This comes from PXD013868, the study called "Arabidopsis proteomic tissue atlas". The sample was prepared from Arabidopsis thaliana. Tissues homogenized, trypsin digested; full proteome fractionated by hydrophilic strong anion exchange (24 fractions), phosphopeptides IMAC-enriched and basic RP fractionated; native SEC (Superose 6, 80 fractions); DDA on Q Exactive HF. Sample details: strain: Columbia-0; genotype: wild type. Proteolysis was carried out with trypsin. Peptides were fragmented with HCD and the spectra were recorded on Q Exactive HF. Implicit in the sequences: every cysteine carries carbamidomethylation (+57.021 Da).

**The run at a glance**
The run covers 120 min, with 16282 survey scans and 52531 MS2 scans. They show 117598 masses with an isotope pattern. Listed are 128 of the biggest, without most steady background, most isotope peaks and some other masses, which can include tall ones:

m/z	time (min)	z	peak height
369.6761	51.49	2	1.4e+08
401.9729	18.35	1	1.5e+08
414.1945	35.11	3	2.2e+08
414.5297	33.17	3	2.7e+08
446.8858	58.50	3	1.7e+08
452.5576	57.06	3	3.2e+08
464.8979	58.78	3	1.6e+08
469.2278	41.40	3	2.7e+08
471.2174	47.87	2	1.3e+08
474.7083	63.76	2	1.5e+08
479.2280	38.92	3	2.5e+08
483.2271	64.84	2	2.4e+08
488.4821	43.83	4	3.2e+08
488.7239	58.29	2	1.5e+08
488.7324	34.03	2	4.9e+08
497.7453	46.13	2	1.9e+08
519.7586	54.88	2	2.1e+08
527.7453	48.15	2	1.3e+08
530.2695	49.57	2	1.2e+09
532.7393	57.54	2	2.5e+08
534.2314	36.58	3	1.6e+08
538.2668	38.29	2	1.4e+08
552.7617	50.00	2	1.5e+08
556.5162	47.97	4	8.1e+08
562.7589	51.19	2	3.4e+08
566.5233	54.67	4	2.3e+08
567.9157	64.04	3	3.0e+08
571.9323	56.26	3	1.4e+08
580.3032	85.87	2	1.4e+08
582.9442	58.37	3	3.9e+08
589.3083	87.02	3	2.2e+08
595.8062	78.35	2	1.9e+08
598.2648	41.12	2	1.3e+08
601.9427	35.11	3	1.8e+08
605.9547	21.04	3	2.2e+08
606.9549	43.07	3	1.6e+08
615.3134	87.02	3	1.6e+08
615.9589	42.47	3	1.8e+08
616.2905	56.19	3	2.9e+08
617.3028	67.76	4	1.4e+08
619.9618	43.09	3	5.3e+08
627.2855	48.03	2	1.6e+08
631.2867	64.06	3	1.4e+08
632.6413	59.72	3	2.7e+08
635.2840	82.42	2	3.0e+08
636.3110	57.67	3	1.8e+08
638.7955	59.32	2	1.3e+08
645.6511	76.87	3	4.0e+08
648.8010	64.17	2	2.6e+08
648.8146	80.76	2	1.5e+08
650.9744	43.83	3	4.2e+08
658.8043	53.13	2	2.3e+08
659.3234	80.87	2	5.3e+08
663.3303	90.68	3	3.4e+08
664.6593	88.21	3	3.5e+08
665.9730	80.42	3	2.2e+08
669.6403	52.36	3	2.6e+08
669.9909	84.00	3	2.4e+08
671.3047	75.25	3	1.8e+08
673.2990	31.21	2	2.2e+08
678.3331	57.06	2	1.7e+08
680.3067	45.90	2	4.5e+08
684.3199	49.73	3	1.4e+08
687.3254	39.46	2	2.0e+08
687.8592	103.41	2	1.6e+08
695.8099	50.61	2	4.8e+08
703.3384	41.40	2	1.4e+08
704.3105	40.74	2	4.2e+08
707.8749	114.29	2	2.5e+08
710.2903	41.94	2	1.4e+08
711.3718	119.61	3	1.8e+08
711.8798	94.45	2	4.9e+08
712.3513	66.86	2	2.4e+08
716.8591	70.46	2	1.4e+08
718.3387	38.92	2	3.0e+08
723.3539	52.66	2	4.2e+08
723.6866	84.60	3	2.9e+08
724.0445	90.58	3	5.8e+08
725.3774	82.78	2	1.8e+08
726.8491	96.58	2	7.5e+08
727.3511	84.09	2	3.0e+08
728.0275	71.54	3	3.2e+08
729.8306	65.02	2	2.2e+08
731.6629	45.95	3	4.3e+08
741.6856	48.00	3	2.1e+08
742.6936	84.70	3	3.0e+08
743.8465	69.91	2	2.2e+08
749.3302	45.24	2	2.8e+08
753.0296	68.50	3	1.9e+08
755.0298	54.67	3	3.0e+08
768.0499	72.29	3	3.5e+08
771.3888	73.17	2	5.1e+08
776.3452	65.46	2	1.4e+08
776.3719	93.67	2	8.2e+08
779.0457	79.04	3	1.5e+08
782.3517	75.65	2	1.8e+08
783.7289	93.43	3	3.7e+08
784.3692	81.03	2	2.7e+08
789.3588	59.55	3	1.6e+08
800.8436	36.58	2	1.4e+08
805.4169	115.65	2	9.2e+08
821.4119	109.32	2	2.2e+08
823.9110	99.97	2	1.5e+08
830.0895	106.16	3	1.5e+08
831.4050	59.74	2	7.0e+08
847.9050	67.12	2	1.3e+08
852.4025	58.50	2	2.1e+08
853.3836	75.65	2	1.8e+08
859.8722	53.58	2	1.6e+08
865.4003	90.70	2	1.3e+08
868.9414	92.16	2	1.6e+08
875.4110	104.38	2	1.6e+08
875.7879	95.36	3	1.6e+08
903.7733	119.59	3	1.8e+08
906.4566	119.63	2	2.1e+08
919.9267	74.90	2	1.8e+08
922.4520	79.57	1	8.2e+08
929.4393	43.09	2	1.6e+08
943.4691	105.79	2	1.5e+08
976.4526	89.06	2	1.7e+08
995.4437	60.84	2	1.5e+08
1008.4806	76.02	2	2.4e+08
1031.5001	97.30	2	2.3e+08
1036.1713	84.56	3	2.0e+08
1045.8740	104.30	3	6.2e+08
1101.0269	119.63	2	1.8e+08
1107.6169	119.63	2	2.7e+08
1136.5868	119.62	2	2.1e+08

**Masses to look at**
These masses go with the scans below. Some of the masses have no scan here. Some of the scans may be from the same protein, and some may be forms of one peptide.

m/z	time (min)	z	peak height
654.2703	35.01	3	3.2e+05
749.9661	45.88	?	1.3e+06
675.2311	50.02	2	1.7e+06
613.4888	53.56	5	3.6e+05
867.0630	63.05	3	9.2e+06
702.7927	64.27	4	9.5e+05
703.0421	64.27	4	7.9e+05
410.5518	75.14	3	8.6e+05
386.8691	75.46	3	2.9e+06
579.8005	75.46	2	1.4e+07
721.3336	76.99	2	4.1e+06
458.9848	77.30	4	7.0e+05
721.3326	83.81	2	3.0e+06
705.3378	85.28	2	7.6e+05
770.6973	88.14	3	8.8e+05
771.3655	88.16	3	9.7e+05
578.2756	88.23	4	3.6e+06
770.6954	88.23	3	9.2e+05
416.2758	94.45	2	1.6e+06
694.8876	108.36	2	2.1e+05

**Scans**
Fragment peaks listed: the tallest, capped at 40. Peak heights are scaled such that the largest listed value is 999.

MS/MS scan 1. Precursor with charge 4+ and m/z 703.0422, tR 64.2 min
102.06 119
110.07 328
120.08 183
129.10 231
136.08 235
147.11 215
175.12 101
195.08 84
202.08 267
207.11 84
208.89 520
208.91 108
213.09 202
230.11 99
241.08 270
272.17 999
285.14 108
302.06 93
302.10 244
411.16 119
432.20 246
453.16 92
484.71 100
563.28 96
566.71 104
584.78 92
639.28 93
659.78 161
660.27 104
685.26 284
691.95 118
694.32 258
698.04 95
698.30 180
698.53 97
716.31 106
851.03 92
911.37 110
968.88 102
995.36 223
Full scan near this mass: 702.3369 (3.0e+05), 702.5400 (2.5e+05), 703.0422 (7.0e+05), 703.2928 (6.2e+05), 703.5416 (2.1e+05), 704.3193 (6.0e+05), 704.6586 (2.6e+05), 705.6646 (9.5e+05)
Best hit: QEETVFHDTCELVSHSCNSDCPR at M+2 - 85% / anything else - 15%
Source protein: Probable serine/threonine-protein kinase WNK6 (WNK6, Q8S8Y8)
Interpreted peaks: imm. E at 102.06, imm. H at 110.07, imm. F at 120.08, y1+ at 175.12, int. NS at 202.08, a2+ at 230.11, b2-NH3+ at 241.08, y2+ at 272.17, int. FH at 285.14, y3+ at 432.20, b8-H2O++ at 484.71, y9++ at 566.71, y11++ at 659.78, y17+++ at 691.95, precursor-H2O++++ at 698.04, y12++ at 716.31, y15++ at 911.37, y16++ at 968.88, y8+ at 995.36

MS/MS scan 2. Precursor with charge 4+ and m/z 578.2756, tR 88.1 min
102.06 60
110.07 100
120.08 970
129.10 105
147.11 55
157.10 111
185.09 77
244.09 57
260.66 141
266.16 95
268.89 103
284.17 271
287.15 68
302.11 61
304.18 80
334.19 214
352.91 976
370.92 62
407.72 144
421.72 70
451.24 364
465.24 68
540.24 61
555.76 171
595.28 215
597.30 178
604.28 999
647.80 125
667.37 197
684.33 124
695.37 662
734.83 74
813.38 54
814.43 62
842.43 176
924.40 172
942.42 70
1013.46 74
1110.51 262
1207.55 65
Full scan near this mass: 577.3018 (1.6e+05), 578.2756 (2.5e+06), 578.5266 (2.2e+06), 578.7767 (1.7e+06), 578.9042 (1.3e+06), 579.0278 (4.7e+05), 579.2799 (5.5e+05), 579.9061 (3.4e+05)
Best hit: FRFPFFSSSPPAEESPTDHK - 99%
Source protein: hypothetical protein (AT9943_LOCUS7035, A0A7G2E9Y2)
Interpreted peaks: imm. E at 102.06, imm. H at 110.07, imm. F at 120.08, y1-H2O+ at 129.10, y1+ at 147.11, int. SP-CO at 157.10, int. SP at 185.09, y2-H2O+ at 266.16, y2+ at 284.17, b2-NH3+ at 287.15, b2+ at 304.18, b6++ at 421.72, b3+ at 451.24, b7++ at 465.24, y10++ at 555.76, y11-H2O++ at 595.28, y5+ at 597.30, y11++ at 604.28, y12++ at 647.80, a5+ at 667.37, y6+ at 684.33, b5+ at 695.37, y14++ at 734.83, y7+ at 813.38, b6+ at 842.43, y8-H2O+ at 924.40, y8+ at 942.42, y9+ at 1013.46, y10+ at 1110.51, y11+ at 1207.55

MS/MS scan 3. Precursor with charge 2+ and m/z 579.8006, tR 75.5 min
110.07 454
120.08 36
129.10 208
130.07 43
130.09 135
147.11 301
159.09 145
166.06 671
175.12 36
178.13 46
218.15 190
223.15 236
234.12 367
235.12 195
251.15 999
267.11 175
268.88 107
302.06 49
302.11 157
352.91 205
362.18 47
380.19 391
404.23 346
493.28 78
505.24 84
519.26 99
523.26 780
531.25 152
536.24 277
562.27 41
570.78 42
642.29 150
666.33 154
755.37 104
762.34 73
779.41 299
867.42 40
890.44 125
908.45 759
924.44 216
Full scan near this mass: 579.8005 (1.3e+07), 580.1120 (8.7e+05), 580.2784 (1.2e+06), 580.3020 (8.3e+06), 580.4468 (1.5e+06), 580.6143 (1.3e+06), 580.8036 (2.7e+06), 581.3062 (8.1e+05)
Best hit: IHEIFDWAK - 99%
Source protein: hypothetical protein (AT9943_LOCUS7035, A0A7G2E9Y2)
Interpreted peaks: imm. H at 110.07, imm. F at 120.08, y1-H2O+ at 129.10, y1-NH3+ at 130.09, y1+ at 147.11, imm. W at 159.09, y2+ at 218.15, a2+ at 223.15, b2+ at 251.15, int. HE at 267.11, b3-H2O+ at 362.18, b3+ at 380.19, y3+ at 404.23, b4+ at 493.28, y4+ at 519.26, y8++ at 523.26, int. IFDW at 562.27, y5+ at 666.33, b6+ at 755.37, y6+ at 779.41, y7-H2O+ at 890.44, y7+ at 908.45

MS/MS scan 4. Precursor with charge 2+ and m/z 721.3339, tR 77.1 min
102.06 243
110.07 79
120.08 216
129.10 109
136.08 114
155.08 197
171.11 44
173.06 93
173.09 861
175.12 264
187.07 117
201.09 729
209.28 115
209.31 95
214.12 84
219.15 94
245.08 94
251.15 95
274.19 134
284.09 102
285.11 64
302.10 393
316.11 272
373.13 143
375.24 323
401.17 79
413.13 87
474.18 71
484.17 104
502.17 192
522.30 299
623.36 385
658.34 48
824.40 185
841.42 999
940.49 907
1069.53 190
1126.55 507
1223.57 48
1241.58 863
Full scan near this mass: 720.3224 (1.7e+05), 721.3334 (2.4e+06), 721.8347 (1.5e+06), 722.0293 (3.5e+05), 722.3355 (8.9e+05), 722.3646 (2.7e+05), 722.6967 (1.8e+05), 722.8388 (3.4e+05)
Best hit: AEDGEVW[Dioxidation]TFTVR - 90%
Source protein: Plastidial pyruvate kinase 1, chloroplastic (PKP1, Q9LIK0)
Interpreted peaks: imm. E at 102.06, imm. F at 120.08, int. DG at 173.06, a2+ at 173.09, y1+ at 175.12, int. GE at 187.07, b2+ at 201.09, int. ED at 245.08, y2+ at 274.19, int. EDG-H2O at 284.09, int. EDG at 302.10, b3+ at 316.11, b4+ at 373.13, y3+ at 375.24, int. DGEV at 401.17, a5+ at 474.18, b5-H2O+ at 484.17, b5+ at 502.17, y4+ at 522.30, y5+ at 623.36, y6-NH3+ at 824.40, y6+ at 841.42, y7+ at 940.49, y8+ at 1069.53, y9+ at 1126.55, y10-H2O+ at 1223.57, y10+ at 1241.58

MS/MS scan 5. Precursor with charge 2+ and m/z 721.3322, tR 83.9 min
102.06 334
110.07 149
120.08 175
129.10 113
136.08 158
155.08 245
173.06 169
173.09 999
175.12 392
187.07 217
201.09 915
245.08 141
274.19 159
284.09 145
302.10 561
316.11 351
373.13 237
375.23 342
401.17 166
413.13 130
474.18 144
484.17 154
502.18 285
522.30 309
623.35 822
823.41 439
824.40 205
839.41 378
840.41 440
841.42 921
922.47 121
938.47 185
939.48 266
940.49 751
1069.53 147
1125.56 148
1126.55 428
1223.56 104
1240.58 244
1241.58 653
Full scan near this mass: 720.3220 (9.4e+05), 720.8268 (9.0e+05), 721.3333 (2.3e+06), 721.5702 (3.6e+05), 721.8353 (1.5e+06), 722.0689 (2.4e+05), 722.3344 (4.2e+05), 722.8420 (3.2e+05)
The same precursor as scan 4, but 7 min later. The peaks in common include that scan's y3+, y4+, y5+, y6+, y7+, y8+, y9+ and y10+.
Best hit: AEDGEVW[Dioxidation]TFTVR - 90%
Source protein: Plastidial pyruvate kinase 1, chloroplastic (PKP1, Q9LIK0)
Interpreted peaks: imm. E at 102.06, imm. F at 120.08, int. DG at 173.06, a2+ at 173.09, y1+ at 175.12, int. GE at 187.07, b2+ at 201.09, int. ED at 245.08, y2+ at 274.19, int. EDG-H2O at 284.09, int. EDG at 302.10, b3+ at 316.11, b4+ at 373.13, y3+ at 375.23, int. DGEV at 401.17, a5+ at 474.18, b5-H2O+ at 484.17, b5+ at 502.18, y4+ at 522.30, y5+ at 623.35, y6-H2O+ at 823.41, y6-NH3+ at 824.40, y6+ at 841.42, y7-H2O+ at 922.47, y7+ at 940.49, y8+ at 1069.53, y9+ at 1126.55, y10-H2O+ at 1223.56, y10+ at 1241.58

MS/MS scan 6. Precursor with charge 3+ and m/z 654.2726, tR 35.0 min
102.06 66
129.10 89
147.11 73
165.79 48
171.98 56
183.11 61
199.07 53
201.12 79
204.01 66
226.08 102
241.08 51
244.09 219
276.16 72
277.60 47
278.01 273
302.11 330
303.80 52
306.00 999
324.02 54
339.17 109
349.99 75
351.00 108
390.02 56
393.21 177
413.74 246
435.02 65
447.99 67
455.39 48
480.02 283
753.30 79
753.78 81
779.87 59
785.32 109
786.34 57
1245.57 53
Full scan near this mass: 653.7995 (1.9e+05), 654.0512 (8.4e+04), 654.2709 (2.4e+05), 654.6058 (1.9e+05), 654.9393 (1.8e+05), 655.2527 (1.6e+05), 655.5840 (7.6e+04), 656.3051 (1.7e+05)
Best hit: ENLVDTQNDM[Oxidation]PDCHEK - 90%
Source protein: Uncharacterized protein (At2g41960, A0A178VTC6)
Interpreted peaks: a1+ at 102.06, y1-H2O+ at 129.10, y1+ at 147.11, b2-H2O+ at 226.08, b2+ at 244.09, y2+ at 276.16, b3-H2O+ at 339.17, y12++ at 753.30, y6+ at 785.32

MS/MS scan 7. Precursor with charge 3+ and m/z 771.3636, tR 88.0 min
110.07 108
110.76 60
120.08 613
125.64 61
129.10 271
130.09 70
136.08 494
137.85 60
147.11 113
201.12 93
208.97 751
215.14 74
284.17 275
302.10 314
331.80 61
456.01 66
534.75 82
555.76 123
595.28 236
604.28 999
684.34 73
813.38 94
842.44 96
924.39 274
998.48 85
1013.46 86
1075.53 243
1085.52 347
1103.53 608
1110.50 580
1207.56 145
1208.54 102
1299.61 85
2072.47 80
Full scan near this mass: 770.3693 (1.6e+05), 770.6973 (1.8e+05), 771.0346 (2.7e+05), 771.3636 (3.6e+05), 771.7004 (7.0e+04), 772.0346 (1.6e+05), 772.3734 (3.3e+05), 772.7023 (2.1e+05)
Best hit: FRFPFFSSSPPAEESPTDHK at M+2 - 90%
Source protein: hypothetical protein (AT9943_LOCUS7035, A0A7G2E9Y2)
Interpreted peaks: imm. H at 110.07, imm. F at 120.08, y1-H2O+ at 129.10, y1-NH3+ at 130.09, y1+ at 147.11, y2+ at 284.17, y10++ at 555.76, y11-H2O++ at 595.28, y11++ at 604.28, y6+ at 684.34, y7+ at 813.38, b6+ at 842.44, y8-H2O+ at 924.39, b8-H2O+ at 998.48, y9+ at 1013.46, b9-H2O+ at 1085.52, b9+ at 1103.53, y10+ at 1110.50, y11+ at 1207.56

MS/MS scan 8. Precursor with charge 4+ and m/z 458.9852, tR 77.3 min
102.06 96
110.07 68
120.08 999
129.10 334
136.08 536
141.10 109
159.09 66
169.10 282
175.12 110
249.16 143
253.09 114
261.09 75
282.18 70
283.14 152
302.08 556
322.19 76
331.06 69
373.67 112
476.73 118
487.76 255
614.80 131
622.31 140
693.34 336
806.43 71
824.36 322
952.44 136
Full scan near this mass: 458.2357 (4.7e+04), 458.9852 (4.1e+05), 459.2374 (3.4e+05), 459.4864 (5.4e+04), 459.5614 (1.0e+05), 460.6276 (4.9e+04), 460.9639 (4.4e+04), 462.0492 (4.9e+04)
Best hit: DHNHELLPALAYHFR - 99%
Source protein: Protein FAR-RED IMPAIRED RESPONSE 1 (FAR1, Q9SWG3)
Interpreted peaks: imm. E at 102.06, imm. H at 110.07, imm. F at 120.08, imm. Y at 136.08, int. PA-CO at 141.10, int. PA at 169.10, y1+ at 175.12, b2+ at 253.09, int. LPA at 282.18, y2+ at 322.19, b6++ at 373.67, y8++ at 487.76, y4+ at 622.31, y5+ at 693.34, y6+ at 806.43

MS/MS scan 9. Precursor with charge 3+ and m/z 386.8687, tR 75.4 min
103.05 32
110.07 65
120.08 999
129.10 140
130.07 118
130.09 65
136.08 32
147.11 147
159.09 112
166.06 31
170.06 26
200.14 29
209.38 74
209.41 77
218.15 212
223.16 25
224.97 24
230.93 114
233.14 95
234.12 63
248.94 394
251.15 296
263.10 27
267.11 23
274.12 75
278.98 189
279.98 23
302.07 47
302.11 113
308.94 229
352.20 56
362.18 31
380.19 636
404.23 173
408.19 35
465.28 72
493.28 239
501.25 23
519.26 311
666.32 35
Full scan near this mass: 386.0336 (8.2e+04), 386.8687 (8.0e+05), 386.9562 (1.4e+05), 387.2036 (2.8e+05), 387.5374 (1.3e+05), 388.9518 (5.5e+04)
The same neutral mass as scan 3, at another charge and at about the same time. Recurring here: that scan's b2+, b3+, b4+, y1+, y2+, y3+, y4+ and y5+.
Best hit: IHEIFDWAK - 99%
Source protein: hypothetical protein (AT9943_LOCUS7035, A0A7G2E9Y2)
Interpreted peaks: imm. H at 110.07, imm. F at 120.08, y1-H2O+ at 129.10, y1-NH3+ at 130.09, y1+ at 147.11, imm. W at 159.09, y2-H2O+ at 200.14, y2+ at 218.15, a2+ at 223.16, b2+ at 251.15, int. FD at 263.10, int. HE at 267.11, int. DW-CO at 274.12, int. DW at 302.11, a3+ at 352.20, b3-H2O+ at 362.18, b3+ at 380.19, y3+ at 404.23, a4+ at 465.28, b4+ at 493.28, y4-H2O+ at 501.25, y4+ at 519.26, y5+ at 666.32

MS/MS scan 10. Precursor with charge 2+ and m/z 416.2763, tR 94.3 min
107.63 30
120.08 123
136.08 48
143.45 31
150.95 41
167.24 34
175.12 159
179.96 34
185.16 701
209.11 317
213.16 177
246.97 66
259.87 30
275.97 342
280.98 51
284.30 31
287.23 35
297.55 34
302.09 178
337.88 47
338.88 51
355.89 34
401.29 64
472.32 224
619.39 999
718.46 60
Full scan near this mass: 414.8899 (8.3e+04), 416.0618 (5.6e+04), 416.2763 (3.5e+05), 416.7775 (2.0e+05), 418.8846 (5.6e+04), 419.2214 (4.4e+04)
Best hit: LVFALLR - 99%
Source protein: Protein transport protein SEC23 D (SEC23D, Q9ZQH3)
Interpreted peaks: imm. F at 120.08, y1+ at 175.12, a2+ at 185.16, b2+ at 213.16, y3+ at 401.29, y4+ at 472.32, y5+ at 619.39, y6+ at 718.46

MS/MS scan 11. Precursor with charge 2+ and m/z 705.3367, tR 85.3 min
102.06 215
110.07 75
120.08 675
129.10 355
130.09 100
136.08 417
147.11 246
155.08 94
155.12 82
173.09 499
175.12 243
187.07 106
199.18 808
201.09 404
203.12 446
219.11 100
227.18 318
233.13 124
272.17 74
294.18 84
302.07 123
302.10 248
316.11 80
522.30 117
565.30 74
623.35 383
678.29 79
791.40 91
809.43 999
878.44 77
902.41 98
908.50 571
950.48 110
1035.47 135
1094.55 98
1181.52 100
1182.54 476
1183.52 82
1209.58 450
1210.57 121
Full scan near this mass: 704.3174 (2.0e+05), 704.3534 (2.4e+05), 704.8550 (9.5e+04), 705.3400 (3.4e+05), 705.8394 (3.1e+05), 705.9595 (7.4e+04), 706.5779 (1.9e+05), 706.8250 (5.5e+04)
Relative to scan 5, the neutral mass is about 31.99 Da lighter. The peaks in common include that scan's b2+, b3+, y1+, y4+ and y5+. Shifted by that mass: that scan's y6+ to 809.43, y7+ to 908.50, y9+ to 1094.55, y10+ to 1209.58.
Best hit: AEDGEVWTFTVR - 99%
Source protein: Plastidial pyruvate kinase 1, chloroplastic (PKP1, Q9LIK0)
Interpreted peaks: imm. E at 102.06, imm. F at 120.08, a2+ at 173.09, y1+ at 175.12, int. GE at 187.07, b2+ at 201.09, b3+ at 316.11, y4+ at 522.30, y5+ at 623.35, y6+ at 809.43, y7+ at 908.50, y9+ at 1094.55, y10+ at 1209.58

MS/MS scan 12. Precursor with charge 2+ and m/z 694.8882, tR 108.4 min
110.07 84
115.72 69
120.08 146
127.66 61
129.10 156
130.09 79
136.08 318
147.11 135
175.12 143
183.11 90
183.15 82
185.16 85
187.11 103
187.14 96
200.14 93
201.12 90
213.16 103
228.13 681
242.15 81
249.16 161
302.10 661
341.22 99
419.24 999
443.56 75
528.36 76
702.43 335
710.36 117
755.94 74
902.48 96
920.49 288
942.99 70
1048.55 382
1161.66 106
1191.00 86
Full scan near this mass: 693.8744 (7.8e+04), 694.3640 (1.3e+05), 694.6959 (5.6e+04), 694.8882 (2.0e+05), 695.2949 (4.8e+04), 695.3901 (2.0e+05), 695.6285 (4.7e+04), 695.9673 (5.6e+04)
Best hit: LNLQW[Dioxidation]GLIPFR - 90%
Source protein: Plastidial pyruvate kinase 1, chloroplastic (PKP1, Q9LIK0)
Interpreted peaks: imm. F at 120.08, y1+ at 175.12, a2+ at 200.14, b2+ at 228.13, int. LQ at 242.15, b3+ at 341.22, y3+ at 419.24, y6+ at 702.43, y7+ at 920.49, y8+ at 1048.55, y9+ at 1161.66

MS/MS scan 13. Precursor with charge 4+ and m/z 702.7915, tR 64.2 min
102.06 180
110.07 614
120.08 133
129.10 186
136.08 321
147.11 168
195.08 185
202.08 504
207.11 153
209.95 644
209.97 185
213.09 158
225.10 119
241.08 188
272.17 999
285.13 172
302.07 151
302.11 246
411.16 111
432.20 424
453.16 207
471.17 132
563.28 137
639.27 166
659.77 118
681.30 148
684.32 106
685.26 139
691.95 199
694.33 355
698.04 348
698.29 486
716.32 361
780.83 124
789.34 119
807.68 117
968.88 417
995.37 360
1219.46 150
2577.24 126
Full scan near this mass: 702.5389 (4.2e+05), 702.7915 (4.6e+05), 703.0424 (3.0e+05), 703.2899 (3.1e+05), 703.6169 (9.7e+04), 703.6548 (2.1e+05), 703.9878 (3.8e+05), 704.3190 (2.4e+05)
Best hit: QEETVFHDTCELVSHSCNSDCPR at M+1 - 85% / anything else - 15%
Source protein: Probable serine/threonine-protein kinase WNK6 (WNK6, Q8S8Y8)
Interpreted peaks: imm. E at 102.06, imm. H at 110.07, imm. F at 120.08, int. NS at 202.08, int. SH at 225.10, b2-NH3+ at 241.08, y2+ at 272.17, int. FH at 285.13, y3+ at 432.20, b4-NH3+ at 471.17, y11++ at 659.77, y17+++ at 691.95, precursor-H2O++++ at 698.04, precursor-NH3++++ at 698.29, y12++ at 716.32, y13++ at 780.83, y20+++ at 807.68, y16++ at 968.88, y8+ at 995.37, y10+ at 1219.46

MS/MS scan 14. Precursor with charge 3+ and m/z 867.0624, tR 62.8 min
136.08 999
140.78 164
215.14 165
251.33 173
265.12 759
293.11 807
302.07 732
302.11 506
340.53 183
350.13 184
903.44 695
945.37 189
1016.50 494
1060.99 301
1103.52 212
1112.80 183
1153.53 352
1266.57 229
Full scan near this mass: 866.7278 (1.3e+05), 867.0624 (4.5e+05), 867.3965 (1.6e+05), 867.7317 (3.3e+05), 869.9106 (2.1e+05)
Best hit: YEGEAQDPESLIYSGQGGNADKNR at M+1 - 90%
Source protein: Histone-lysine N-methyltransferase, H3 lysine-9 specific SUVH3 (SUVH3, Q9C5P4)
Interpreted peaks: imm. Y at 136.08, a2+ at 265.12, b2+ at 293.11, b3+ at 350.13, y17++ at 903.44, y10+ at 1016.50, y11+ at 1103.52, y22++ at 1153.53, y12+ at 1266.57

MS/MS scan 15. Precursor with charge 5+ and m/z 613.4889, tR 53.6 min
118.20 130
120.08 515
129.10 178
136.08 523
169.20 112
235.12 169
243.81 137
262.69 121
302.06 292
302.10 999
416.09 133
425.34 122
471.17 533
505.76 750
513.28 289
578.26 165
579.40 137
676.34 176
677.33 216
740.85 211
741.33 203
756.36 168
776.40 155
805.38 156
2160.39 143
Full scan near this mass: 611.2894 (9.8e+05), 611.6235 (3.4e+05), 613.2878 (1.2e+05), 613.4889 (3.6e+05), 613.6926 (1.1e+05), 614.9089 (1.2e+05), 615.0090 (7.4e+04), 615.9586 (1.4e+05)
Best hit: RVQEYEQGKTEFSPEEDPHVVGDCVK at M+1 - 90%
Source protein: Rho GTPase-activating protein 6 (ROPGAP6, Q9FMP8)
Interpreted peaks: b2-NH3++ at 120.08, y1-H2O+ at 129.10, imm. Y at 136.08, int. PEED at 471.17, y9++ at 505.76, b4+ at 513.28, y5+ at 578.26, b5+ at 676.34, y6+ at 677.33, y13++ at 740.85, y7+ at 776.40, b6+ at 805.38

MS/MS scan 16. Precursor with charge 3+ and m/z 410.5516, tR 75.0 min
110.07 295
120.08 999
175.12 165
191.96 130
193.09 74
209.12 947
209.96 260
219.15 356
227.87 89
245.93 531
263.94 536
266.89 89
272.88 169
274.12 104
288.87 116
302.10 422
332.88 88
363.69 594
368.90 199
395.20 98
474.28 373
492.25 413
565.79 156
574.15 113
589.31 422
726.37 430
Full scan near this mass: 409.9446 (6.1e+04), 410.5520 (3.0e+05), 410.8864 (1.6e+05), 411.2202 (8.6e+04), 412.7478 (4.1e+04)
Best hit: VFSGIHDWIR - 99%
Source protein: Origin of replication complex subunit 3 (ORC3, Q6E7H0)
Interpreted peaks: imm. H at 110.07, imm. F at 120.08, y1+ at 175.12, a2+ at 219.15, y5++ at 363.69, int. SGIH at 395.20, y3+ at 474.28, y8++ at 492.25, y9++ at 565.79, y4+ at 589.31, y5+ at 726.37

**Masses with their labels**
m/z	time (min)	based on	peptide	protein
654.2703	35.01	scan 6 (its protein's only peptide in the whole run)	ENLVDTQNDM[Oxidation]PDCHEK	Uncharacterized protein (A0A178VTC6) (rests on one peptide)
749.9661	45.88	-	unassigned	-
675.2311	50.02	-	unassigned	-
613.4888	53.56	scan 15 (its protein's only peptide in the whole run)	RVQEYEQGKTEFSPEEDPHVVGDCVK at M+1	ROPGAP6 (rests on one peptide)
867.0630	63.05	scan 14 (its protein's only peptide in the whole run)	YEGEAQDPESLIYSGQGGNADKNR at M+1	SUVH3 (rests on one peptide)
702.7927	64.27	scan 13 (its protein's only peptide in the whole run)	QEETVFHDTCELVSHSCNSDCPR at M+1	WNK6 (rests on one peptide)
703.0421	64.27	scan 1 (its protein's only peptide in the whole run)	QEETVFHDTCELVSHSCNSDCPR at M+2	WNK6 (rests on one peptide)
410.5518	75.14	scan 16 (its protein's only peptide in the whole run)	VFSGIHDWIR	ORC3 (rests on one peptide)
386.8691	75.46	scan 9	IHEIFDWAK	hypothetical protein (A0A7G2E9Y2)
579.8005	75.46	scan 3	IHEIFDWAK	hypothetical protein (A0A7G2E9Y2)
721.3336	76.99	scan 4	AEDGEVW[Dioxidation]TFTVR	PKP1
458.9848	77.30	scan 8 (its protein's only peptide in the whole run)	DHNHELLPALAYHFR	FAR1 (rests on one peptide)
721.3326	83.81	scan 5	AEDGEVW[Dioxidation]TFTVR	PKP1
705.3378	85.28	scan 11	AEDGEVWTFTVR	PKP1
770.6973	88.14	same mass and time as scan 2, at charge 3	FRFPFFSSSPPAEESPTDHK	hypothetical protein (A0A7G2E9Y2)
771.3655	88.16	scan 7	FRFPFFSSSPPAEESPTDHK at M+2	hypothetical protein (A0A7G2E9Y2)
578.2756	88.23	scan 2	FRFPFFSSSPPAEESPTDHK	hypothetical protein (A0A7G2E9Y2)
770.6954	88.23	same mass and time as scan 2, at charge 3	FRFPFFSSSPPAEESPTDHK	hypothetical protein (A0A7G2E9Y2)
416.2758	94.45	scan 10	LVFALLR	SEC23D
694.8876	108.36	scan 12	LNLQW[Dioxidation]GLIPFR	PKP1

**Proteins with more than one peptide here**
- Scans 2, 3, 7 and 9: 2 peptides of hypothetical protein (AT9943_LOCUS7035, A0A7G2E9Y2). These scans cover residues 121-140 and 521-529 of its 927 residues.
- Scans 4, 5, 11 and 12: 2 peptides of Plastidial pyruvate kinase 1, chloroplastic (PKP1, Q9LIK0). These scans cover residues 200-211 and 540-550 of its 596 residues.